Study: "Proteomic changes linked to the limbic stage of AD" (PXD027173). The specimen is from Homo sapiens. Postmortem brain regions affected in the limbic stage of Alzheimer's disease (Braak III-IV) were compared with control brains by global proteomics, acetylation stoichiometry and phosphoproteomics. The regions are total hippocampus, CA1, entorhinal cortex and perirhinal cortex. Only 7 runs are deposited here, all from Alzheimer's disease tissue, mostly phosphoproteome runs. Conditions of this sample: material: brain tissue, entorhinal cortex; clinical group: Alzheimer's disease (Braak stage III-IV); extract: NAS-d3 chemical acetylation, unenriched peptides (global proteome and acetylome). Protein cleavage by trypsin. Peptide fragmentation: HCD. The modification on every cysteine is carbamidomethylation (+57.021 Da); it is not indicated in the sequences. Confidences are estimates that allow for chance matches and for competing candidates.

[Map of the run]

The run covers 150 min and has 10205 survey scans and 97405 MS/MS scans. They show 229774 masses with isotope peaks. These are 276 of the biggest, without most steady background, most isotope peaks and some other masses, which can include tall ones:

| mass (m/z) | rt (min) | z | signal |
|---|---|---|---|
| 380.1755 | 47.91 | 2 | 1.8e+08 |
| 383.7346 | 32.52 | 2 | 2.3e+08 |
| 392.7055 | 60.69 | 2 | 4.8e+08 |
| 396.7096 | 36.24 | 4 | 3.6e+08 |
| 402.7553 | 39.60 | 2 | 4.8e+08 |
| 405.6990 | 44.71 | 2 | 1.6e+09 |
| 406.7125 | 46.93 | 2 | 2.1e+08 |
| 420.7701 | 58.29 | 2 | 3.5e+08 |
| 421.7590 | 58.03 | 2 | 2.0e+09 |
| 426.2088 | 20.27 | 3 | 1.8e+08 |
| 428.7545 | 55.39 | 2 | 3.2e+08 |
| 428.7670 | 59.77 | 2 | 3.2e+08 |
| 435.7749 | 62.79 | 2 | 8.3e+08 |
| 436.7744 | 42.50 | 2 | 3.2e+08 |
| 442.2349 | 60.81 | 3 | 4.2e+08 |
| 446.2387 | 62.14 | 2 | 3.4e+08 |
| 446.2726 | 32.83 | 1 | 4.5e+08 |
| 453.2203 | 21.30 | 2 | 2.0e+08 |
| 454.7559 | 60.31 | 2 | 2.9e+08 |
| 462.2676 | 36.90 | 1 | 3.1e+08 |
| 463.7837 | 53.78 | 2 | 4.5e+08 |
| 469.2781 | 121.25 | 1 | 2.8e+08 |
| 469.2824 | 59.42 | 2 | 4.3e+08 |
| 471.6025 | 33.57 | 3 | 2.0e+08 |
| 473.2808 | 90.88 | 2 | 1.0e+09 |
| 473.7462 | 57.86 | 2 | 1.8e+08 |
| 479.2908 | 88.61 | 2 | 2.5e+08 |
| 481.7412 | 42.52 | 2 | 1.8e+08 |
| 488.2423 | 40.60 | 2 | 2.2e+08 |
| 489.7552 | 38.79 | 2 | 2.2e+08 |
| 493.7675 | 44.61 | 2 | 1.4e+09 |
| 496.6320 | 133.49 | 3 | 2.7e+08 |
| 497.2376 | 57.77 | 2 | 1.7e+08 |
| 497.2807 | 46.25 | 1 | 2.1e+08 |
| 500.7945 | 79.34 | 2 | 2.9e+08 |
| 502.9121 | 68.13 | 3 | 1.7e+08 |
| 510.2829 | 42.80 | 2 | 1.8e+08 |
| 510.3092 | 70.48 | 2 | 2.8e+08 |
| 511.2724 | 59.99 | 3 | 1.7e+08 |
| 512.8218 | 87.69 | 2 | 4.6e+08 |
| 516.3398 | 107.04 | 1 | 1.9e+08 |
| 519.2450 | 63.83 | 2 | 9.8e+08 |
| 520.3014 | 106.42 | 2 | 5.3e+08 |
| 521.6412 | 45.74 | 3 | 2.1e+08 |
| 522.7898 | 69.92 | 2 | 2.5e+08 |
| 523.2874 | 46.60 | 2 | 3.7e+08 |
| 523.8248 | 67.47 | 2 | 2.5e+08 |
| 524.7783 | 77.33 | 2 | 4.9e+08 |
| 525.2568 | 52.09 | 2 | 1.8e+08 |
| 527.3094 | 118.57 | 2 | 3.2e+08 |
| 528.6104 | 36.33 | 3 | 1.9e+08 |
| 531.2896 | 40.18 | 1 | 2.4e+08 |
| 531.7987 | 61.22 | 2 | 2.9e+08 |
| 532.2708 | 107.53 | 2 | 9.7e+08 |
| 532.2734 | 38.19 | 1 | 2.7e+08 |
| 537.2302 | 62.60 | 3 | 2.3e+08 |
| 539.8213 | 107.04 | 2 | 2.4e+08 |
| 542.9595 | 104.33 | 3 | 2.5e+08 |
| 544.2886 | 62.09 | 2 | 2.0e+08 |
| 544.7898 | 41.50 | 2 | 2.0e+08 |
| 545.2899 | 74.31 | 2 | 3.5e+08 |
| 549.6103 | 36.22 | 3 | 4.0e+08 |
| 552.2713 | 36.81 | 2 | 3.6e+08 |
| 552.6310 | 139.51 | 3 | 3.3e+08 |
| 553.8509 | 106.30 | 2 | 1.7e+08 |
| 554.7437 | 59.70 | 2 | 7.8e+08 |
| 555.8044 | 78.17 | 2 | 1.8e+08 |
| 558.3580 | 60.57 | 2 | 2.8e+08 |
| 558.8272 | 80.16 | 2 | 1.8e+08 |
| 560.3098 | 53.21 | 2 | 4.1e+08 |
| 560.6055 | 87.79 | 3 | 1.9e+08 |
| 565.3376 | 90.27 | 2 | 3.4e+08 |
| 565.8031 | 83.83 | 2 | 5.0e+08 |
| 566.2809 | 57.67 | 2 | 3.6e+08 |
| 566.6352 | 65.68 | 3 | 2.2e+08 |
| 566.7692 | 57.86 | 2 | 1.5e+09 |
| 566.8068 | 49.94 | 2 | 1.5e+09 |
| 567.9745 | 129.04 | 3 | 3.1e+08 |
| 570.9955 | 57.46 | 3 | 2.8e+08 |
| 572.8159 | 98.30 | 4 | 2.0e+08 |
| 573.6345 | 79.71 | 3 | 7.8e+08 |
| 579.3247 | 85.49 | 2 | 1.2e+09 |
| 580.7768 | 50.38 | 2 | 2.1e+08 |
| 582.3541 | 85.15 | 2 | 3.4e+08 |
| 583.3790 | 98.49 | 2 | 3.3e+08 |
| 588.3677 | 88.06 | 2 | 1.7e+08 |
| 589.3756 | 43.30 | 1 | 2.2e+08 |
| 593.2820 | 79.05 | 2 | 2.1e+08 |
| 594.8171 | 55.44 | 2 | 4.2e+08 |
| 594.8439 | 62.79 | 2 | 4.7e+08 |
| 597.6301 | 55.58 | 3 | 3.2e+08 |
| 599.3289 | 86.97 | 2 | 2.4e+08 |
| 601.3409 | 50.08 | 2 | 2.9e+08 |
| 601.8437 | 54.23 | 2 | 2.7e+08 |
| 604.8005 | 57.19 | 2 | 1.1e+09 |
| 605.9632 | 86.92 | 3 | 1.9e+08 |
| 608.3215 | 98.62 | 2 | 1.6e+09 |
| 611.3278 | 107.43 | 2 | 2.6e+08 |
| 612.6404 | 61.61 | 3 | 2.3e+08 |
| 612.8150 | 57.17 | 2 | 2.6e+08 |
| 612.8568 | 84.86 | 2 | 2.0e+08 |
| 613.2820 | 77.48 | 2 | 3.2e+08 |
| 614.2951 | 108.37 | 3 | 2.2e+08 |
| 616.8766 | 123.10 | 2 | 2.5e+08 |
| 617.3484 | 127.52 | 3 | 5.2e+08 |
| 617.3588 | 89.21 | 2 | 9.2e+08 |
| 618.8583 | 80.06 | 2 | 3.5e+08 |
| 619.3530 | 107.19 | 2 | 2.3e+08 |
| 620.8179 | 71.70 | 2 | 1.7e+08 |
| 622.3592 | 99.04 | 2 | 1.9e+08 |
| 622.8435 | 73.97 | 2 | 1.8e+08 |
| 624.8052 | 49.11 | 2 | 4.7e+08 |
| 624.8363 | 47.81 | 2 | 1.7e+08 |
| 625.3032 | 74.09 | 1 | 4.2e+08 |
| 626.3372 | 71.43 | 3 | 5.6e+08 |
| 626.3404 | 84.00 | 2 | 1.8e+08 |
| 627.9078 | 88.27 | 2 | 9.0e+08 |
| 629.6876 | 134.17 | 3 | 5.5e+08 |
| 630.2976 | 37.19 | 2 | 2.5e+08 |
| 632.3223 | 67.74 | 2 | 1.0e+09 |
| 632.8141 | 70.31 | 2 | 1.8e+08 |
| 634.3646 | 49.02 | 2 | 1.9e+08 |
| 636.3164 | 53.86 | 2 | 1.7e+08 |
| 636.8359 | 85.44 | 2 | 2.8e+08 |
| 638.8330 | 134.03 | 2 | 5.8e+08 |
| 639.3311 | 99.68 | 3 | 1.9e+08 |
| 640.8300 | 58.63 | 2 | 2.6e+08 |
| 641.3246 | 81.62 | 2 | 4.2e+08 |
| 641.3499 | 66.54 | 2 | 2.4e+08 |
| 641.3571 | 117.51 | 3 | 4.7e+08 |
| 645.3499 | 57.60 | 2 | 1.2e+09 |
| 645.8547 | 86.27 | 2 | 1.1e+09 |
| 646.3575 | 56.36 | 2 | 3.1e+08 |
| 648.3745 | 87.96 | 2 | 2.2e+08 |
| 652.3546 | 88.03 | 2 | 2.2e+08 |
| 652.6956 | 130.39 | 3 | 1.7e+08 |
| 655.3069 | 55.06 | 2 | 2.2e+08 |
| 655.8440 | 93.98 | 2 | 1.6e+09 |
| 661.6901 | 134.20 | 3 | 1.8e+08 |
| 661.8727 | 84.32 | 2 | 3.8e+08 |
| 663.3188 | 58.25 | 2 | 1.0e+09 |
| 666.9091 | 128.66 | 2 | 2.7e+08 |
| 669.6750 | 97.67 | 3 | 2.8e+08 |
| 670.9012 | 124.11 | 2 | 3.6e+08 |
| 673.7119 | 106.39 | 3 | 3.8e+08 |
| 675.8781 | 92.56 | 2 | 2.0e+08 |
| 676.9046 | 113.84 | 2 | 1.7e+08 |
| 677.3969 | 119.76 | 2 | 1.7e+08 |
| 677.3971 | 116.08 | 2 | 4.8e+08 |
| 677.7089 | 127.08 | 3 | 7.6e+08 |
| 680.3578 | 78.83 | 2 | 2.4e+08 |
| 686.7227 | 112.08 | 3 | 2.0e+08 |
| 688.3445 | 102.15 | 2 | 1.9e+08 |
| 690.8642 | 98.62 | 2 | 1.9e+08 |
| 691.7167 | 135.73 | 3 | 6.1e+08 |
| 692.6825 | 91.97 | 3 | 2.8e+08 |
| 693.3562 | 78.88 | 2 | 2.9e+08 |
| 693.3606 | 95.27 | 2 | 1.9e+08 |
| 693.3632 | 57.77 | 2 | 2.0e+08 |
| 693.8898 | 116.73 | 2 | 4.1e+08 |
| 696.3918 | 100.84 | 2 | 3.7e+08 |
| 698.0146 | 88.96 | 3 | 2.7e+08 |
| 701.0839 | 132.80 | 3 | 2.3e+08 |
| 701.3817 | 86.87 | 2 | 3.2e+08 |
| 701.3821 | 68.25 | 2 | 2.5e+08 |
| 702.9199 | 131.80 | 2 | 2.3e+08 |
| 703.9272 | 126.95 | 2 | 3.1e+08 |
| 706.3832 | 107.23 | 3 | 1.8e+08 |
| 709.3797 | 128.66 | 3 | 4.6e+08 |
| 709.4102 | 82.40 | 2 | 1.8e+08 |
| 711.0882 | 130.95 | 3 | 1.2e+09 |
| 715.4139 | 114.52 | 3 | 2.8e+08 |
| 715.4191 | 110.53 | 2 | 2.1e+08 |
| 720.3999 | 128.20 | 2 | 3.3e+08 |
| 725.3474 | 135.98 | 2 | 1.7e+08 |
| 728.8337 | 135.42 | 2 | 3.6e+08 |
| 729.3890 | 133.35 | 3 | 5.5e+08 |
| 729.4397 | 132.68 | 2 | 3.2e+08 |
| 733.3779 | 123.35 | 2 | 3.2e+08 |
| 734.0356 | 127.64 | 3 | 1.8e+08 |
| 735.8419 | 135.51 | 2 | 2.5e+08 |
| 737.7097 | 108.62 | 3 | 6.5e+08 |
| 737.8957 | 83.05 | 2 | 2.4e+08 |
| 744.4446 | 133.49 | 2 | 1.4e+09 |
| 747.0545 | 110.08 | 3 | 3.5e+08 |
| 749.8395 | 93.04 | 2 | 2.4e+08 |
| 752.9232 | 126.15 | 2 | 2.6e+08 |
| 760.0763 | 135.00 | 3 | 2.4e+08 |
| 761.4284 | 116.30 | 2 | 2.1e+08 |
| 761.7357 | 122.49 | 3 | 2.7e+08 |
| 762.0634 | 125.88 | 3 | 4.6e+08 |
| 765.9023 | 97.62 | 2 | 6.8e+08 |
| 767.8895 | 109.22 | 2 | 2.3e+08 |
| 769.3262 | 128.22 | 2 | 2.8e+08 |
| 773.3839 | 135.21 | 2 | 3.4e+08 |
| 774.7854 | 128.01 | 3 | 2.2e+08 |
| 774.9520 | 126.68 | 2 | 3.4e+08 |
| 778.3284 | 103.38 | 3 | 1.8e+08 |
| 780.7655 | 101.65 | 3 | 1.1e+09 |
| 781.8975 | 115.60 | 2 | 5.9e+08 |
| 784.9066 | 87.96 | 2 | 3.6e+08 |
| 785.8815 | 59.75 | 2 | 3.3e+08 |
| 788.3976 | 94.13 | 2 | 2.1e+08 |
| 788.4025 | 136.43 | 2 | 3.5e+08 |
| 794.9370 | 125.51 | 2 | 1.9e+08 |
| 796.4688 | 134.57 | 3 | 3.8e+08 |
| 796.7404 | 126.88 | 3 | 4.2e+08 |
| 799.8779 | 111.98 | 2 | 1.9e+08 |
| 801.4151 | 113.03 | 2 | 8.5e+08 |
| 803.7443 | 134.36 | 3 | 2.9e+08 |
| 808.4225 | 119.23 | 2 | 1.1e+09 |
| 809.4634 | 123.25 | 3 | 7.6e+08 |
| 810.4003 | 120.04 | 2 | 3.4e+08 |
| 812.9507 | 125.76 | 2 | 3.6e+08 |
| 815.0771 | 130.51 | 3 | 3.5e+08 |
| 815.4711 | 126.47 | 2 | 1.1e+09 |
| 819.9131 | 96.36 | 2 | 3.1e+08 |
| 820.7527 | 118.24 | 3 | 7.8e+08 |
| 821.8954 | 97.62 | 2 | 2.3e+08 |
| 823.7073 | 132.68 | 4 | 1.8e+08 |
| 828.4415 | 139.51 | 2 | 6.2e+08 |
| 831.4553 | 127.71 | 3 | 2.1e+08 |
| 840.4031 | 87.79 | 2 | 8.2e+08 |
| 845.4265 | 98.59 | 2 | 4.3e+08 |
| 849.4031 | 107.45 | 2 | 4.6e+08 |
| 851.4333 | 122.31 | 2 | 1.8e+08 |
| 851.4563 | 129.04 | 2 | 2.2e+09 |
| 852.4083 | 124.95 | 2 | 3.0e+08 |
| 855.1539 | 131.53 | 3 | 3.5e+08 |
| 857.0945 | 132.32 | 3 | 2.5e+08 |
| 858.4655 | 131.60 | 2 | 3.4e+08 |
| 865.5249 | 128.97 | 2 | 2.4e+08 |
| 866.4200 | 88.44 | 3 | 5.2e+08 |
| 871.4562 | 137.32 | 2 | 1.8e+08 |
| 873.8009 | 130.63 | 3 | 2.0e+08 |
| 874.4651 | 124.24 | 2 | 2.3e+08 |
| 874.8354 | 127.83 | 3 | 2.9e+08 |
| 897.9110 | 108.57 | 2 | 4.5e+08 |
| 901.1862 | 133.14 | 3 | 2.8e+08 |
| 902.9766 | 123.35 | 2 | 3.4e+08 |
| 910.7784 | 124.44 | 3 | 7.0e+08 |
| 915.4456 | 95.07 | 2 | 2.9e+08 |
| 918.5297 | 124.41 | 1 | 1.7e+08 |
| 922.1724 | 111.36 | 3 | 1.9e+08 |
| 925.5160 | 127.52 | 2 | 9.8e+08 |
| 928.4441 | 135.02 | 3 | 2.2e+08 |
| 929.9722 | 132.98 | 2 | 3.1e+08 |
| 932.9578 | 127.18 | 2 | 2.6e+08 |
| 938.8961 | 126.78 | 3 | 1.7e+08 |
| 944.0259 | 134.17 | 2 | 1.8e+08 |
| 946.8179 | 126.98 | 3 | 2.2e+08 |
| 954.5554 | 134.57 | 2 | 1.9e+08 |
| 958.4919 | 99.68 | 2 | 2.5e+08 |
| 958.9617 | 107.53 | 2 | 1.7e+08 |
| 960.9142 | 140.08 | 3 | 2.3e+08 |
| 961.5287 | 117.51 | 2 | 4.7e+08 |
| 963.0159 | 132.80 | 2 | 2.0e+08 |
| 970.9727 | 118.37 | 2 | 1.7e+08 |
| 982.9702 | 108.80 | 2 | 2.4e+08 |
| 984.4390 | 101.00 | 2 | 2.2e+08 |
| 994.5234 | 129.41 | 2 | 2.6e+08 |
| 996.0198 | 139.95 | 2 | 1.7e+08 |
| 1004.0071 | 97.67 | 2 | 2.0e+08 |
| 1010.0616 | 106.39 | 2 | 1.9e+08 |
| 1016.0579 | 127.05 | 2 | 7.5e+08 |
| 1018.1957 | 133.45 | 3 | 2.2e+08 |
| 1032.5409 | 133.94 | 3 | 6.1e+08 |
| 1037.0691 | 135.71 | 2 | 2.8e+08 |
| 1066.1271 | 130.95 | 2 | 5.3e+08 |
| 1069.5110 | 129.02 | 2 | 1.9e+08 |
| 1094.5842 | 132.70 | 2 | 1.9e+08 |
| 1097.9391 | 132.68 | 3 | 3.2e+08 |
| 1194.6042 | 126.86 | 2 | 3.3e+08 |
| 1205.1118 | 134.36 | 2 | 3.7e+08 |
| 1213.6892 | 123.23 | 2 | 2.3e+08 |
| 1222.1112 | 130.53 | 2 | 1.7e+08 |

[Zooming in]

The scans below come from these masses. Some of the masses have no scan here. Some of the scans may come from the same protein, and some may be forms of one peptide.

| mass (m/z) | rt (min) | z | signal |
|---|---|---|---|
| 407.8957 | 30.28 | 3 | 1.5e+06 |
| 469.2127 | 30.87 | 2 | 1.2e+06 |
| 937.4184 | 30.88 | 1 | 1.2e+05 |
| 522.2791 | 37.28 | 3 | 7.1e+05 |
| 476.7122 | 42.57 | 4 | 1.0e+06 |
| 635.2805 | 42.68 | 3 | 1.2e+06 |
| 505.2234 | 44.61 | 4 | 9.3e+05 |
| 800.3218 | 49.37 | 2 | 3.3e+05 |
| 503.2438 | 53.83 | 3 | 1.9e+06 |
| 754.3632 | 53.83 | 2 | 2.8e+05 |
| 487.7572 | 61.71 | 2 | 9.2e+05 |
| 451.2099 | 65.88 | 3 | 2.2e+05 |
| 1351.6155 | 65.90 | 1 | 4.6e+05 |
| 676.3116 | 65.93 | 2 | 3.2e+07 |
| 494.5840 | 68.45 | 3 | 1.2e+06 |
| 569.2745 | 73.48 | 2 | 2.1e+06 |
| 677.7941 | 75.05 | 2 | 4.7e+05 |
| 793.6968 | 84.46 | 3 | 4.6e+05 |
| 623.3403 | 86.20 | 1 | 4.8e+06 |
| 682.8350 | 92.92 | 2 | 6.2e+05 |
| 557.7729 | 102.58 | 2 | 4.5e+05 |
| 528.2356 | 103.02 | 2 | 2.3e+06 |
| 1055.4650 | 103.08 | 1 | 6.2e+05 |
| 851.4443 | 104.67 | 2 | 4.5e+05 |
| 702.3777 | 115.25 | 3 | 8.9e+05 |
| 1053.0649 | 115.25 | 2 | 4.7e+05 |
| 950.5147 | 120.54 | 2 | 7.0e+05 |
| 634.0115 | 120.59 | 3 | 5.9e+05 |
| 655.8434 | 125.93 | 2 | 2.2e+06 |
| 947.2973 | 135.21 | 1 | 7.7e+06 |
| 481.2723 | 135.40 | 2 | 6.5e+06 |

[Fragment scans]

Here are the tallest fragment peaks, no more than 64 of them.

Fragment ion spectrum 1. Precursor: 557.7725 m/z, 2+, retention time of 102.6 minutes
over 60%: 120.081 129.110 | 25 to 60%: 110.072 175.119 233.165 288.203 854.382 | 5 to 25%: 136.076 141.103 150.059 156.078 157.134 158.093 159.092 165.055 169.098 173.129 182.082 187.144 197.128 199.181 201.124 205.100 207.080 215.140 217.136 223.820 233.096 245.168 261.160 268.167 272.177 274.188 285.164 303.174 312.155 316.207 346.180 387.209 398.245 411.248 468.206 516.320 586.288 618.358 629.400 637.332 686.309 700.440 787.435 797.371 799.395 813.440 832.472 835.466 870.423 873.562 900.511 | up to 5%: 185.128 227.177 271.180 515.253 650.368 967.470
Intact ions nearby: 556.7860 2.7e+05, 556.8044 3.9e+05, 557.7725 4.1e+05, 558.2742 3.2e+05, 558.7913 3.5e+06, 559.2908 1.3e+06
Interpreted peaks:
175.119 y1 +R
288.203 y2 +L
637.332 y5 +FSD
854.382 y7 +GC
967.470 y8 +L
261.160 b2 +FL
158.093 y1-NH3
271.180 y2-NH3
233.165 a2
120.081 imm F
Plausible peptides:
* FLGCFSDLR (confidence 99%)

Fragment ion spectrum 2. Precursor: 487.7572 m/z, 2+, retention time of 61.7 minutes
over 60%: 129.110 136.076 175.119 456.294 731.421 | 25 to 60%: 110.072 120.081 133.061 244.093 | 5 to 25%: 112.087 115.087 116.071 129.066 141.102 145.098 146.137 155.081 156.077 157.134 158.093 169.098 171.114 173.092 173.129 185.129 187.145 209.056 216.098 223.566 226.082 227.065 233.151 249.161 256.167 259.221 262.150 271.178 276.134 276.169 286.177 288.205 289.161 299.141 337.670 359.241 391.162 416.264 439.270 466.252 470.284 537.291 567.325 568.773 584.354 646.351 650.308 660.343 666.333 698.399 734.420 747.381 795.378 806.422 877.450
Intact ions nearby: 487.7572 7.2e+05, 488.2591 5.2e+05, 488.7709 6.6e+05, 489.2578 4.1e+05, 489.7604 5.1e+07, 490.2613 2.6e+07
Interpreted peaks:
175.119 y1 +R
288.205 y2 +I
359.241 y3 +A
456.294 y4 +P
584.354 y5 +Q
731.421 y6 +F
244.093 b2 +DQ
391.162 b3 +F
158.093 y1-NH3
271.178 y2-NH3
439.270 y4-NH3
567.325 y5-NH3
226.082 b2-H2O
227.065 b2-NH3
216.098 a2
112.087 imm R-NH3
120.081 imm F
Plausible peptides:
* DQFQPAIR (confidence 99%)

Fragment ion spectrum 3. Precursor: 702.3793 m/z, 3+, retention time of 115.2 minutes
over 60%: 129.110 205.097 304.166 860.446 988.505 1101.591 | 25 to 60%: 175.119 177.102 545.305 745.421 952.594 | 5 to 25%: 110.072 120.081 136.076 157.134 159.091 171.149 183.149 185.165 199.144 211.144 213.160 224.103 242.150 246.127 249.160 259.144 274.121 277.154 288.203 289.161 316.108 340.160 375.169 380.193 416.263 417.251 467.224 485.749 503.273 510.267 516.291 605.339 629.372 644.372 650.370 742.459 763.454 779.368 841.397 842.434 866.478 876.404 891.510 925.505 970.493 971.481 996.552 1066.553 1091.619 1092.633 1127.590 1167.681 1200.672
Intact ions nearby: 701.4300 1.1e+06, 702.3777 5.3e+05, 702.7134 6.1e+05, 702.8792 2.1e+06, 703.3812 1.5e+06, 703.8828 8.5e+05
Interpreted peaks:
175.119 y1 +R
289.161 y2 +N
516.291 y4 +NI
629.372 y5 +I
742.459 y6 +I
952.594 y8 +PI
1167.681 y11 +GSA
274.121 b2 +CL
375.169 b3 +T
841.397 b8
246.127 a2
Plausible peptides:
* CLTPPGQSPGSAPIIININR (confidence 90%)

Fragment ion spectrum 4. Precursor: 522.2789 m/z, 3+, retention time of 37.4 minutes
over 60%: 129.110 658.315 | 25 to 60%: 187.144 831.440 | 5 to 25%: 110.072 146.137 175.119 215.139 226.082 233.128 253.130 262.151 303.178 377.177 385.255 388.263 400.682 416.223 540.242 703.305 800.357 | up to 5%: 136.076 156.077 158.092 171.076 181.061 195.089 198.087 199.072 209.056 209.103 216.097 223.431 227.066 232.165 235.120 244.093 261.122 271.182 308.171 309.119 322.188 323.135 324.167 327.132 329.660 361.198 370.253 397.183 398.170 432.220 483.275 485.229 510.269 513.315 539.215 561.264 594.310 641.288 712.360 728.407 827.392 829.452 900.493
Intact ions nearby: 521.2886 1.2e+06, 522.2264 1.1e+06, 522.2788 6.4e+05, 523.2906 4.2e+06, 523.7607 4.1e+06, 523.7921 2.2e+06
Interpreted peaks:
175.119 y1 +R
385.255 y3 +PL
513.315 y4 +Q
728.407 y6 +SQ
829.452 y7 +T
900.493 y8 +A
216.097 b2 +QS
158.092 y1-NH3
198.087 b2-H2O
199.072 b2-NH3
327.132 b3-NH3
397.183 b4-H2O
398.170 b4-NH3
510.269 b5-H2O
324.167 b6-H2O++
110.072 imm H
Plausible peptides:
* QSQALHATSQQPLR (confidence 90%)

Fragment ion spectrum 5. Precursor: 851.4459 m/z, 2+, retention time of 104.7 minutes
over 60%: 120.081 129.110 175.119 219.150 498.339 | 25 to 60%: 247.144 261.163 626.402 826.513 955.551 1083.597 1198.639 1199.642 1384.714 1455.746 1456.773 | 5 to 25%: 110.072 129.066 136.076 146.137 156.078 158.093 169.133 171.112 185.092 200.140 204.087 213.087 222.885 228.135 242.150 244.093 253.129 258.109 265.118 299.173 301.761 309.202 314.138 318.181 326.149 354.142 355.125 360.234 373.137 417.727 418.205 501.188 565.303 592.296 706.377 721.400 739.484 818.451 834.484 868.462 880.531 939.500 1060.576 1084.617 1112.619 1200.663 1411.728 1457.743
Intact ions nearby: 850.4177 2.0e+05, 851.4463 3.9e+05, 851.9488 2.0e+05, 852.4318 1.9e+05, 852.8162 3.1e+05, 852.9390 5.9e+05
Interpreted peaks:
175.119 y1 +R
498.339 y4 +PLL
626.402 y5 +Q
739.484 y6 +I
826.513 y7 +S
955.551 y8 +E
1198.639 y10 +DQ
1384.714 y12 +GE
1455.746 y13 +A
247.144 b2 +FV
318.181 b3 +A
158.093 y1-NH3
219.150 a2
129.066 AG internal
171.112 VA internal
228.135 VAG internal
242.150 IQ internal
244.093 DQ internal
258.109 QE internal
355.125 EDQ-H2O internal
373.137 EDQ internal
120.081 imm F
1199.642 y10 iso1
Plausible peptides:
* FVAGEDQESIQPLLR (confidence 99%)

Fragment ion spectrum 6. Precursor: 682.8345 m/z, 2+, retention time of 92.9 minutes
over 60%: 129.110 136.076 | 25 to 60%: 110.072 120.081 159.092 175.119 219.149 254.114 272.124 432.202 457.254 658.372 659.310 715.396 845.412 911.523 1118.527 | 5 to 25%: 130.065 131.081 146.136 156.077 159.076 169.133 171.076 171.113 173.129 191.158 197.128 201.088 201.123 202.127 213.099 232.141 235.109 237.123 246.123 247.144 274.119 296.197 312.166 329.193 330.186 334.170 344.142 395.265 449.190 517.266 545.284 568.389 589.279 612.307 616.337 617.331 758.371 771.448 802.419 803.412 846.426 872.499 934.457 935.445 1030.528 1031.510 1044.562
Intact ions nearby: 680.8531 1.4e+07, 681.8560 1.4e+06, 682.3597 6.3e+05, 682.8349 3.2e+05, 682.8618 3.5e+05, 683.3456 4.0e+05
Interpreted peaks:
175.119 y1 +R
232.141 y2 +G
329.193 y3 +P
457.254 y4 +Q
659.310 y6 +SD
758.371 y7 +V
845.412 y8 +S
1118.527 y10 +SW
247.144 b2 +VF
312.166 y3-NH3
589.279 b5-H2O
219.149 a2
120.081 imm F
159.092 imm W
Plausible peptides:
* VFSWSVSDQPGR (confidence 99%)

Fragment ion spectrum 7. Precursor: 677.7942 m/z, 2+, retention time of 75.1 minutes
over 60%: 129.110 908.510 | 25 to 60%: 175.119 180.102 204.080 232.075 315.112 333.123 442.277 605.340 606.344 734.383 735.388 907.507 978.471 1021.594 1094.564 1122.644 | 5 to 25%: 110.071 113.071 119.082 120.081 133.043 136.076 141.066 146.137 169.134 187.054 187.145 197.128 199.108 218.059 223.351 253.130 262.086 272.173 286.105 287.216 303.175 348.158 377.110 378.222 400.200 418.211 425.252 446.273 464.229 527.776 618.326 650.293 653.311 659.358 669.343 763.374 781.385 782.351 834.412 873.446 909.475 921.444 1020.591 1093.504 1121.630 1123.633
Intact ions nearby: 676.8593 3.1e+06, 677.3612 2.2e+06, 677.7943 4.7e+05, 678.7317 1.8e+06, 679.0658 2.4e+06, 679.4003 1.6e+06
Interpreted peaks:
175.119 y1 +R
272.173 y2 +P
653.311 y5 +MSY
782.351 y6 +E
978.471 y8 +PV
1093.504 y9 +D
262.086 b2 +TC
377.110 b3 +D
418.211 y3-NH3
133.043 imm C(cam)
136.076 imm Y
Plausible peptides:
* TCDPVEMSYPR (confidence 90%)

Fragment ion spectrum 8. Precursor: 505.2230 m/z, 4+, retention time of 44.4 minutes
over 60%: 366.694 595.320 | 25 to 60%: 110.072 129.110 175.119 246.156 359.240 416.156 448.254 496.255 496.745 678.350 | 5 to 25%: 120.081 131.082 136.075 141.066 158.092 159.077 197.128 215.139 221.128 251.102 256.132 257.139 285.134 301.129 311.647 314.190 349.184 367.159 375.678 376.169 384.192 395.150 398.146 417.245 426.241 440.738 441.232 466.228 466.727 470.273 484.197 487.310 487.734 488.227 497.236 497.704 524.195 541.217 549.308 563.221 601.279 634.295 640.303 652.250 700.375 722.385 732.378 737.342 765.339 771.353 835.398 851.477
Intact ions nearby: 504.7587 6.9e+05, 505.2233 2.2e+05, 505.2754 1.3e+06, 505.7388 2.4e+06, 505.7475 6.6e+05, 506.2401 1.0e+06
Interpreted peaks:
175.119 y1 +R
634.295 y5
771.353 y6 +H
158.092 y1-NH3
488.227 y4-NH3
110.072 imm H
120.081 imm F
Plausible peptides:
* NTTFETEEASHHEACVR (confidence 55%)

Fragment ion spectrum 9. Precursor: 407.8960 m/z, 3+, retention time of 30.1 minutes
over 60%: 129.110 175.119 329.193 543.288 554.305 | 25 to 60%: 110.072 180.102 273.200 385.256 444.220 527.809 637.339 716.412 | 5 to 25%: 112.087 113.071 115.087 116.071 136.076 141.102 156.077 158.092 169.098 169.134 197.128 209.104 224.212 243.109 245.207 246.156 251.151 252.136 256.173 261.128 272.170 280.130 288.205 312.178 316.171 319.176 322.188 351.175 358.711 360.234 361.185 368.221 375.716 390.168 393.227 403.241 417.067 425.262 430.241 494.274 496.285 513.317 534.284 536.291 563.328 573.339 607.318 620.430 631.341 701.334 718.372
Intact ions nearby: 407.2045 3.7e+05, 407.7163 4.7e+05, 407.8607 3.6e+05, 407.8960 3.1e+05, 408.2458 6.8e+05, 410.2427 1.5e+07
Compared with scan 4, the neutral mass is about 343.15 Da lighter. The peaks in common include that scan's y1, y3 and y4.
Interpreted peaks:
175.119 y1 +R
288.205 y2 +L
385.256 y3 +P
513.317 y4 +Q
322.188 b3 +ALH
393.227 b4 +A
494.274 b5 +T
158.092 y1-NH3
496.285 y4-NH3
110.072 imm H
112.087 imm R-NH3
Plausible peptides:
* ALHATSQQPLR (confidence 99%)

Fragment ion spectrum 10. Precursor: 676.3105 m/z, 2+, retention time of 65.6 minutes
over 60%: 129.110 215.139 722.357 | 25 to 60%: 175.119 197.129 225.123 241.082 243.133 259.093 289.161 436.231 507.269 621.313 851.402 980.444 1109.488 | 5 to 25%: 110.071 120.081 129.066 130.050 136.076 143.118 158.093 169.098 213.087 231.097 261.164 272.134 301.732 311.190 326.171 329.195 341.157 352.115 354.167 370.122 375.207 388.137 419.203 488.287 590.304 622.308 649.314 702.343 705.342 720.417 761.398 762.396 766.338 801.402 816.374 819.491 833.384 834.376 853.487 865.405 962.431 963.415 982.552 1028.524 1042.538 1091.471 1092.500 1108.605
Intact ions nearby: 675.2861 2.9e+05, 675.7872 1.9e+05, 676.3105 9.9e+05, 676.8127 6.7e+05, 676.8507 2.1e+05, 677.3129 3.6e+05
Interpreted peaks:
175.119 y1 +R
289.161 y2 +N
436.231 y3 +F
507.269 y4 +A
621.313 y5 +N
722.357 y6 +T
851.402 y7 +E
980.444 y8 +E
1109.488 y9 +E
243.133 b2 +EL
158.093 y1-NH3
272.134 y2-NH3
419.203 y3-NH3
833.384 y7-H2O
834.376 y7-NH3
962.431 y8-H2O
963.415 y8-NH3
1091.471 y9-H2O
225.123 b2-H2O
354.167 b3-H2O
215.139 a2
213.087 ET-H2O internal
231.097 ET internal
241.082 EE-H2O internal
259.093 EE internal
370.122 EEE-H2O internal
388.137 EEE internal
120.081 imm F
Plausible peptides:
* ELEEETNAFNR (confidence 99%)

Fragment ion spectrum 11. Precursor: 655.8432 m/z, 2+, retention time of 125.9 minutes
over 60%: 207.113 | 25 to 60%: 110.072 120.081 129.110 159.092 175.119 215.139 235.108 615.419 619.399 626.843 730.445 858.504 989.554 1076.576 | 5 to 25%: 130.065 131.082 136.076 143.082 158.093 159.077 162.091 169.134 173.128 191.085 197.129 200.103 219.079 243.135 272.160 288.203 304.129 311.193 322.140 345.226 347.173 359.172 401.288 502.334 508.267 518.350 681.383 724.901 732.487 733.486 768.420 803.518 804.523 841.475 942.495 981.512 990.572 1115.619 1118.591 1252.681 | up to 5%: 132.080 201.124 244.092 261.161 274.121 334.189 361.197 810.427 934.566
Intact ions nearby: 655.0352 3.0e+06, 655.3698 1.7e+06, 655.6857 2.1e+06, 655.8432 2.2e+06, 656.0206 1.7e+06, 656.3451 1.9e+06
Interpreted peaks:
175.119 y1 +R
288.203 y2 +I
401.288 y3 +L
502.334 y4 +T
615.419 y5 +L
730.445 y6 +D
858.504 y7 +Q
989.554 y8 +M
1076.576 y9 +S
235.108 b2 +SF
322.140 b3 +S
158.093 y1-NH3
841.475 y7-NH3
304.129 b3-H2O
207.113 a2
191.085 SM-CO internal
197.129 LT-H2O internal
215.139 LT internal
219.079 SM internal
244.092 QD internal
120.081 imm F
Plausible peptides:
* SFSMQDLTLIR (confidence 99%)

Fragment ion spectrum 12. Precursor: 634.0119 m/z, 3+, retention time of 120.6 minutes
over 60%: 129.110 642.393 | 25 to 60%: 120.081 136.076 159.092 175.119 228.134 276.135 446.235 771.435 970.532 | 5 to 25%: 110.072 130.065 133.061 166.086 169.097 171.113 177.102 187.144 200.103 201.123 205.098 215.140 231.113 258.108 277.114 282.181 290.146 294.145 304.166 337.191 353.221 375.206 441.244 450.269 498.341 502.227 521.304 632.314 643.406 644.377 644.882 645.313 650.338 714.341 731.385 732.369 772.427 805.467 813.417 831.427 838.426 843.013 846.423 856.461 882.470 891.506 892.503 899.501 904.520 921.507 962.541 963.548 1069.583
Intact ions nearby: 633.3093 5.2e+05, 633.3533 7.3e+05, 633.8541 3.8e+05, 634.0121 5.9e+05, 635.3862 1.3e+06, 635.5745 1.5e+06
Interpreted peaks:
175.119 y1 +R
498.341 y4 +PIL
642.393 y6 +GS
771.435 y7 +E
899.501 y8 +Q
970.532 y9 +A
169.097 b2 +PA
282.181 b3 +L
353.221 b4 +A
831.427 b8
882.470 y8-NH3
441.244 y8-H2O++
714.341 b7-H2O
813.417 b8-H2O
136.076 imm Y
Plausible peptides:
* PALAYESVVAQEGSPILR (confidence 99%)

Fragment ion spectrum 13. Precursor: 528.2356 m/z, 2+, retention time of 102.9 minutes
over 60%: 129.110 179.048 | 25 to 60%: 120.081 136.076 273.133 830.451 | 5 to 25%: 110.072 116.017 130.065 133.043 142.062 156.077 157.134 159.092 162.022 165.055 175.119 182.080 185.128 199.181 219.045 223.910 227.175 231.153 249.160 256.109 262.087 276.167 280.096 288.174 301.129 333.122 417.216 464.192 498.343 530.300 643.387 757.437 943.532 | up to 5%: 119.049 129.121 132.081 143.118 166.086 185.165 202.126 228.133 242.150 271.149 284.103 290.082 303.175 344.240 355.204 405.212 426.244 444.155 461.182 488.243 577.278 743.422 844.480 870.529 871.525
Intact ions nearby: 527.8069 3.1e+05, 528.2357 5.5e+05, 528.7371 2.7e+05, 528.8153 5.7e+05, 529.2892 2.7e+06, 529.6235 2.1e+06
Interpreted peaks:
179.048 y1 +C
280.096 y2 +T
301.129 b2 +NW
464.192 b3 +Y
577.278 b4 +I
262.087 y2-H2O
333.122 y3-H2O
461.182 y4-H2O
284.103 b2-NH3
273.133 a2
405.212 YIQ internal
133.043 imm C(cam)
136.076 imm Y
159.092 imm W
Plausible peptides:
* NWYIQATC (confidence 98%)

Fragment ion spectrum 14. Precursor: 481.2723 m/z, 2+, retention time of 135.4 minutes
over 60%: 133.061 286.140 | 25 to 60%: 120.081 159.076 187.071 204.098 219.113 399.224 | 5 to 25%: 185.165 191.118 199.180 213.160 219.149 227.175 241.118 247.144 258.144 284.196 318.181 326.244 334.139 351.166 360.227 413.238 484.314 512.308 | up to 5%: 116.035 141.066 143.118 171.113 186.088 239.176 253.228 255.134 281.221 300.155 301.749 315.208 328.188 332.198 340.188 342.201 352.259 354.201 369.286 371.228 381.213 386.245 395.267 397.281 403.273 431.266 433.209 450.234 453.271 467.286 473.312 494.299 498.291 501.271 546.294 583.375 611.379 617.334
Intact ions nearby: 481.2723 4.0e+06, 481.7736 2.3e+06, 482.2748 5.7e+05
Interpreted peaks:
133.061 y1 +N
204.098 y2 +A
351.166 y3 +F
450.234 y4 +V
187.071 b2 +DA
286.140 b3 +V
399.224 b4 +L
512.308 b5 +L
611.379 b6 +V
116.035 y1-NH3
186.088 y2-H2O
334.139 y3-NH3
433.209 y4-NH3
546.294 y5-NH3
381.213 b4-H2O
494.299 b5-H2O
159.076 a2
258.144 a3
371.228 a4
484.314 a5
143.118 AV-CO internal
171.113 AV internal
185.165 VL-CO internal
191.118 FA-CO internal
199.180 LL-CO internal
213.160 VL internal
219.113 FA internal
219.149 VF-CO internal
227.175 LL internal
247.144 VF internal
284.196 AVL internal
318.181 VFA internal
326.244 VLL internal
360.227 LVF internal
397.281 AVLL internal
431.266 LVFA internal
473.312 LLVF internal
120.081 imm F
Plausible peptides:
* DAVLLVFAN (confidence 99%)

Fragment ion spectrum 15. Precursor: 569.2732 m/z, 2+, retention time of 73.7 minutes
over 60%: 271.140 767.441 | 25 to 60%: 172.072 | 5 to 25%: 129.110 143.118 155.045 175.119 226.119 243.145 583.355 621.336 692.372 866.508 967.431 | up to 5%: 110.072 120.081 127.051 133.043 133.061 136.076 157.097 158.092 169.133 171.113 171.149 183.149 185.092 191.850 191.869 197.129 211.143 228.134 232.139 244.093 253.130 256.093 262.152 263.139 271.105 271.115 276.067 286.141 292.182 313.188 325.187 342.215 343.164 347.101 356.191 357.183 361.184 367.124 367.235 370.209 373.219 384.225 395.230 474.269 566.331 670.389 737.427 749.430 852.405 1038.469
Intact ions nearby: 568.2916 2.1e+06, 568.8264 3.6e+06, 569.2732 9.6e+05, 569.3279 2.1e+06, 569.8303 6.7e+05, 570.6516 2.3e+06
Interpreted peaks:
175.119 y1 +R
232.139 y2 +G
361.184 y3 +E
474.269 y4 +L
621.336 y5 +F
692.372 y6 +A
852.405 y7 +C
967.431 y8 +D
1038.469 y9 +A
171.113 b2 +VA
286.141 b3 +D
158.092 y1-NH3
143.118 a2
120.081 imm F
133.043 imm C(cam)
Plausible peptides:
* VADCAFLEGR (confidence 90%)

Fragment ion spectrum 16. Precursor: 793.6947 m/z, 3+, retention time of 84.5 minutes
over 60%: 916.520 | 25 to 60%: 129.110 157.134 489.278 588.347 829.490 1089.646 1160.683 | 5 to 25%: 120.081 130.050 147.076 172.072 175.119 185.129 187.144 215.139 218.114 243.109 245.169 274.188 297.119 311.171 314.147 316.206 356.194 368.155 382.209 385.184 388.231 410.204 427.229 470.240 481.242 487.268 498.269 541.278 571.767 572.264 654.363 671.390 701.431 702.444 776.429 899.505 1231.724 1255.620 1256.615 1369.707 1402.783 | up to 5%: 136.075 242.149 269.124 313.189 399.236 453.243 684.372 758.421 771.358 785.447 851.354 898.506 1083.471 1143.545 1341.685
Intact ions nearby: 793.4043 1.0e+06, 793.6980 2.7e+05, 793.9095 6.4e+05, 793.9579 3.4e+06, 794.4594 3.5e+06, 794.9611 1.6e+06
Interpreted peaks:
175.119 y1 +R
274.188 y2 +V
771.358 y6
215.139 b2 +TL
187.144 a2
120.081 imm F
Plausible peptides:
* TLFNTTFETEEASHHEACVR (confidence 60%)

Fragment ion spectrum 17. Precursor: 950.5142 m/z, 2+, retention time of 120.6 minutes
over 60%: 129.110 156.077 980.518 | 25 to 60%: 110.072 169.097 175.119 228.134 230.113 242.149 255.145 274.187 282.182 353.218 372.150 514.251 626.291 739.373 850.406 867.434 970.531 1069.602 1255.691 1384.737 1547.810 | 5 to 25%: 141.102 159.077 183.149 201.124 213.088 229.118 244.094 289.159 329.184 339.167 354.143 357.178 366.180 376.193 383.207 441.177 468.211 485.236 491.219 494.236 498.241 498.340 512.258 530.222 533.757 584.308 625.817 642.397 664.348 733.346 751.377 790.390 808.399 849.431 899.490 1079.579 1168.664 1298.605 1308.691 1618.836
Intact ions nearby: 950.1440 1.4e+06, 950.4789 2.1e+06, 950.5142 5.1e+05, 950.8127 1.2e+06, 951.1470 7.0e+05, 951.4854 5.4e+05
Same neutral mass as scan 12, at another charge and at about the same time. The peaks in common include scan 12's b2, b3, b4, y1, y4, y6, y8 and y9.
Interpreted peaks:
175.119 y1 +R
498.340 y4 +PIL
642.397 y6 +GS
899.490 y8 +QE
970.531 y9 +A
1069.602 y10 +V
1168.664 y11 +V
1255.691 y12 +S
1384.737 y13 +E
1547.810 y14 +Y
1618.836 y15 +A
169.097 b2 +PA
282.182 b3 +L
353.218 b4 +A
1298.605 b13-NH3
141.102 a2
Plausible peptides:
* PALAYESVVAQEGSPILR (confidence 99%)

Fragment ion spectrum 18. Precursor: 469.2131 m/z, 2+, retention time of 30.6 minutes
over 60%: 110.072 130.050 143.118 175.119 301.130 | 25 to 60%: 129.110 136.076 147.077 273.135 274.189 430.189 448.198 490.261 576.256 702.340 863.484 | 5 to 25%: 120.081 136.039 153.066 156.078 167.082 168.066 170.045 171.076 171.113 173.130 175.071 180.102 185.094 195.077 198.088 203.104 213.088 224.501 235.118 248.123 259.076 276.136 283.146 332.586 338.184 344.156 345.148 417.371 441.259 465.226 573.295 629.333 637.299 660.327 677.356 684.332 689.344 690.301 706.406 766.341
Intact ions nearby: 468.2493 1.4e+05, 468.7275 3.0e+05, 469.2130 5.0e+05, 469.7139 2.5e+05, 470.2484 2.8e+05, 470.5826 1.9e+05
Interpreted peaks:
147.077 y1 +Q
248.123 y2 +T
637.299 y5 +FQN
301.130 b2 +HY
448.198 b3 +F
576.256 b4 +Q
690.301 b5 +N
130.050 y1-NH3
344.156 y3-H2O
430.189 b3-H2O
273.135 a2
276.136 FQ internal
110.072 imm H
120.081 imm F
136.076 imm Y
Plausible peptides:
* HYFQNTQ (confidence 95%)

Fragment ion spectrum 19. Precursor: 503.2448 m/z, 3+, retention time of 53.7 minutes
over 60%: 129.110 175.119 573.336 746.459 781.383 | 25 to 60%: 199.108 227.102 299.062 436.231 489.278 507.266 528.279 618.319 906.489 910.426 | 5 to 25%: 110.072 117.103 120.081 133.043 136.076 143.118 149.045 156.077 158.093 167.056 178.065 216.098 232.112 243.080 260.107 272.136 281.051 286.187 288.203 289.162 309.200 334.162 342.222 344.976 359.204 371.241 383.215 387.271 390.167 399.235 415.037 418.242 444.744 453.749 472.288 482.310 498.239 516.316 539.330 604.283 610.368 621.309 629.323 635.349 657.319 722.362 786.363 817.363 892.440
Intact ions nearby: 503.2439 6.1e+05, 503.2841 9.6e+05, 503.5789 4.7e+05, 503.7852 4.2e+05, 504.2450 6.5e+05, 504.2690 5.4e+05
Relative to scan 10, this peptide measures about 156.11 Da heavier. The peaks in common include that scan's y1, y2, y3, y4, y5 and y6. Moved by the same mass: scan 10's b2 to 399.235 (b3 here).
Interpreted peaks:
175.119 y1 +R
289.162 y2 +N
436.231 y3 +F
507.266 y4 +A
621.309 y5 +N
722.362 y6 +T
399.235 b3 +REL
528.279 b4 +E
657.319 b5 +E
786.363 b6 +E
158.093 y1-NH3
272.136 y2-NH3
604.283 y5-NH3
371.241 a3
629.323 a5
120.081 imm F
Plausible peptides:
* RELEEETNAFNR (confidence 99%)

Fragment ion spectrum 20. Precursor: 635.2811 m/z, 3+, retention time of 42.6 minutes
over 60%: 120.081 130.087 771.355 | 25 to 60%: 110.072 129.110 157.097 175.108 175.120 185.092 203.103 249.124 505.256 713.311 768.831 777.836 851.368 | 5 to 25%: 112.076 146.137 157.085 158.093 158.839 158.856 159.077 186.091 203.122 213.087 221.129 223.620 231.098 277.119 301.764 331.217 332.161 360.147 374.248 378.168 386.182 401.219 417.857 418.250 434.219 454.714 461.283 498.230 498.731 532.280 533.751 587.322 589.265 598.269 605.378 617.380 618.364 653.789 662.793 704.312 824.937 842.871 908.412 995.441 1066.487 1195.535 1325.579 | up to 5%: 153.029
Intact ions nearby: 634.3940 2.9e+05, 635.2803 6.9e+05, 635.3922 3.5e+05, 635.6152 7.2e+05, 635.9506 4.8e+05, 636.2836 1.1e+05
Interpreted peaks:
175.120 y1 +R
434.219 y3 +CV
505.256 y4 +A
771.355 y6 +HE
386.182 y6++
908.412 y7 +H
454.714 y7++
995.441 y8 +S
498.230 y8++
1066.487 y9 +A
533.751 y9++
1195.535 y10 +E
598.269 y10++
662.793 y11++ +E
713.311 y12++ +T
777.836 y13++ +E
851.368 y14++ +F
203.103 b2 +TT
158.093 y1-NH3
589.265 y10-H2O++
653.789 y11-H2O++
704.312 y12-H2O++
768.831 y13-H2O++
842.871 y14-NH3++
185.092 b2-H2O
332.161 b3-H2O
175.108 a2
159.077 AS internal
213.087 ET-H2O internal
221.129 TF-CO internal
231.098 ET internal
249.124 TF internal
277.119 FE internal
378.168 TFE internal
110.072 imm H
120.081 imm F
498.731 y8++ iso1
Plausible peptides:
* TTFETEEASHHEACVR (confidence 99%)

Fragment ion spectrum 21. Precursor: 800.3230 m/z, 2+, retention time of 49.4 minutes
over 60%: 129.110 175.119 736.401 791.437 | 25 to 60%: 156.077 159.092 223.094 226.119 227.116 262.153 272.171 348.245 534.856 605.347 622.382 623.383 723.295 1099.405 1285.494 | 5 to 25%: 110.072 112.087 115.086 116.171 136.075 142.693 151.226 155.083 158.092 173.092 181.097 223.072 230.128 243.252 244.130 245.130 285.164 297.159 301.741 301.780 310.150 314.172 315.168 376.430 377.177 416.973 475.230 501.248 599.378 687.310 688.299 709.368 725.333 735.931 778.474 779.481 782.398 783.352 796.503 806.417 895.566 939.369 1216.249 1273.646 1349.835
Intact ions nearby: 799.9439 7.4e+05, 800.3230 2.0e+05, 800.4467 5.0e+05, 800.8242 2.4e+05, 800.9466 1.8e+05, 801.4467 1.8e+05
Interpreted peaks:
175.119 y1 +R
262.153 y2 +S
377.177 y3 +D
723.295 y7
939.369 y9 +TD
1099.405 y10 +C
1285.494 y11 +W
173.092 b2 +AT
244.130 b3 +A
315.168 b4 +A
501.248 b5 +W
158.092 y1-NH3
155.083 b2-H2O
226.119 b3-H2O
297.159 b4-H2O
112.087 imm R-NH3
159.092 imm W
Plausible peptides:
* ATAAWCTDSGSDDSR (confidence 99%)

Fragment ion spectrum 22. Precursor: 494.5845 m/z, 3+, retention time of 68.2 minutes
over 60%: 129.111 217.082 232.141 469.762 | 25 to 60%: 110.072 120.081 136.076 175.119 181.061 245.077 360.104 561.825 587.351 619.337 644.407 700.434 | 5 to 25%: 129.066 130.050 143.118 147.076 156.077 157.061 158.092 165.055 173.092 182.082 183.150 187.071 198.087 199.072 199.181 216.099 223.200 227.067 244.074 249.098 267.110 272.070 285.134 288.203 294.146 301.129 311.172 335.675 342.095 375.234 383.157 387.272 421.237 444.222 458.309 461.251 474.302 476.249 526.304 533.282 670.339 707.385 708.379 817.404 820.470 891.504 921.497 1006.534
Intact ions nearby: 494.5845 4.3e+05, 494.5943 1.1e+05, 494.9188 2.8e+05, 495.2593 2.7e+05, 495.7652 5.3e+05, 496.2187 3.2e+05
Interpreted peaks:
175.119 y1 +R
232.141 y2 +G
444.222 y4 +PD
421.237 y7++ +LQR
469.762 y8++ +P
526.304 y9++ +L
561.825 y10++ +A
619.337 y11++ +D
245.077 b2 +DE
360.104 b3 +D
158.092 y1-NH3
921.497 y8-NH3
461.251 y8-NH3++
227.067 b2-H2O
342.095 b3-H2O
217.082 a2
187.071 DA internal
707.385 PLQRPD internal
Plausible peptides:
* DEDALPLQRPDGR (confidence 99%)

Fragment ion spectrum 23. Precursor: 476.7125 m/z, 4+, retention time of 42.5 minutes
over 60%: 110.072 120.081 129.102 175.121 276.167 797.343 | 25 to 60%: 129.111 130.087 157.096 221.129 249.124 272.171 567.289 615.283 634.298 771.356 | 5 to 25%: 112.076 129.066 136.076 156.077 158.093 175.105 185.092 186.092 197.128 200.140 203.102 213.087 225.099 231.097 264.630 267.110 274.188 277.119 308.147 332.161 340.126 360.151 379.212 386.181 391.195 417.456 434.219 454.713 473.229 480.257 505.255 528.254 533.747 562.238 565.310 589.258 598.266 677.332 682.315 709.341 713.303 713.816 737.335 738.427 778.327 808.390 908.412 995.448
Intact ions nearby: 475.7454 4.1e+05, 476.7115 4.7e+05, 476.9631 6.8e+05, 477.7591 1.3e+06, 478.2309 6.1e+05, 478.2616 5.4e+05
The same neutral mass as scan 20, at another charge and at about the same time. The peaks in common include scan 20's y6, y6++, y7, y7++, y8, y9++, y10++ and y12++.
Interpreted peaks:
175.121 y1 +R
274.188 y2 +V
434.219 y3 +C
505.255 y4 +A
634.298 y5 +E
771.356 y6 +H
386.181 y6++
908.412 y7 +H
454.713 y7++
995.448 y8 +S
533.747 y9++ +A
598.266 y10++ +E
713.303 y12++ +TE
203.102 b2 +TT
158.093 y1-NH3
589.258 y10-H2O++
185.092 b2-H2O
332.161 b3-H2O
175.105 a2
110.072 imm H
120.081 imm F
Plausible peptides:
* TTFETEEASHHEACVR (confidence 99%)

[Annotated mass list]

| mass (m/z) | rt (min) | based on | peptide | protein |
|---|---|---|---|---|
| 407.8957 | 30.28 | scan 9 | ALHATSQQPLR | SEPTIN8 |
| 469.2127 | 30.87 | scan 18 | HYFQNTQ | ARF1 (or a close relative) |
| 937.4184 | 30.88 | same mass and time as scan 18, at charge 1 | HYFQNTQ | ARF1 (or a close relative) |
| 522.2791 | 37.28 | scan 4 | QSQALHATSQQPLR | SEPTIN8 |
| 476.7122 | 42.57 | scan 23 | TTFETEEASHHEACVR | SEPTIN8 |
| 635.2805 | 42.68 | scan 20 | TTFETEEASHHEACVR | SEPTIN8 |
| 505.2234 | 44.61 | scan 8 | NTTFETEEASHHEACVR (uncertain) | SEPTIN8, if the peptide is right |
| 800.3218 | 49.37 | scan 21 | ATAAWCTDSGSDDSR | WDFY3 |
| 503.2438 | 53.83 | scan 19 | RELEEETNAFNR | SEPTIN8 |
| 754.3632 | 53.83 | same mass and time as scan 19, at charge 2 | RELEEETNAFNR | SEPTIN8 |
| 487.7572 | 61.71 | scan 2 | DQFQPAIR | PTPRT |
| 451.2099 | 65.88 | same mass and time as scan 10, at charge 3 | ELEEETNAFNR | SEPTIN8 |
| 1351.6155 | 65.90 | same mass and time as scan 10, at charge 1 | ELEEETNAFNR | SEPTIN8 |
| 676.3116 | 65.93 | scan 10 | ELEEETNAFNR | SEPTIN8 |
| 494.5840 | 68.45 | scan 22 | DEDALPLQRPDGR | REEP2 |
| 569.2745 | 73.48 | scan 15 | VADCAFLEGR | PLXNA1 |
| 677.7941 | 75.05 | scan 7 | TCDPVEMSYPR | PTPRT |
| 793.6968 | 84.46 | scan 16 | TLFNTTFETEEASHHEACVR (uncertain) | SEPTIN8, if the peptide is right |
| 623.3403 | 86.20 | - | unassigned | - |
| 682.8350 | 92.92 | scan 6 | VFSWSVSDQPGR | WDFY3 |
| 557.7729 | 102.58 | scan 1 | FLGCFSDLR | WDFY3 |
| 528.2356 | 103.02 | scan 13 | NWYIQATC | ARF1 (or a close relative) |
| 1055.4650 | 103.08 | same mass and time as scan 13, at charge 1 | NWYIQATC | ARF1 (or a close relative) |
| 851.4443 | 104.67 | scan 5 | FVAGEDQESIQPLLR | PRODH |
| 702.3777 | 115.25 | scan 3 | CLTPPGQSPGSAPIIININR | PLXNA1 |
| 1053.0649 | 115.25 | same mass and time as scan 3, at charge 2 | CLTPPGQSPGSAPIIININR | PLXNA1 |
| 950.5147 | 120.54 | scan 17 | PALAYESVVAQEGSPILR | PLXNA1 |
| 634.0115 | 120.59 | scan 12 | PALAYESVVAQEGSPILR | PLXNA1 |
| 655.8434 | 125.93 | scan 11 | SFSMQDLTLIR | REEP2 |
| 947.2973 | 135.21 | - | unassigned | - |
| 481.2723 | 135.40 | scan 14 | DAVLLVFAN | ARF1 (or a close relative) |

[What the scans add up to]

- Scans 1, 6 and 21: 3 peptides of WD repeat and FYVE domain-containing protein 3 (WDFY3, Q8IZQ1). These scans cover residues 721-729, 3318-3332 and 3434-3445 of its 3526 residues.
- Scans 2 and 7: 2 peptides of Receptor-type tyrosine-protein phosphatase T (PTPRT, O14522). These scans cover residues 852-870 of its 1441 residues.
- Scans 3, 12, 15 and 17: 3 peptides of Plexin-A1 (PLXNA1, Q9UIW2). These scans cover residues 471-488, 690-699 and 1013-1032 of its 1896 residues.
- Scans 4, 9, 10, 19, 20 and 23: 5 peptides of Septin-8 (SEPTIN8, Q92599). These scans cover residues 67-82, 389-400 and 409-422 of its 483 residues. Scans 8 and 16 may belong here too.
- Scans 11 and 22: 2 peptides of Receptor expression-enhancing protein 2 (REEP2, Q9BRK0). These scans cover residues 148-171 of its 252 residues.
- Scans 13, 14 and 18: 3 peptides of ADP-ribosylation factor 1 (ARF1, P84077). These scans cover residues 80-86, 118-126 and 152-159 of its 181 residues. Each could also come from a close relative.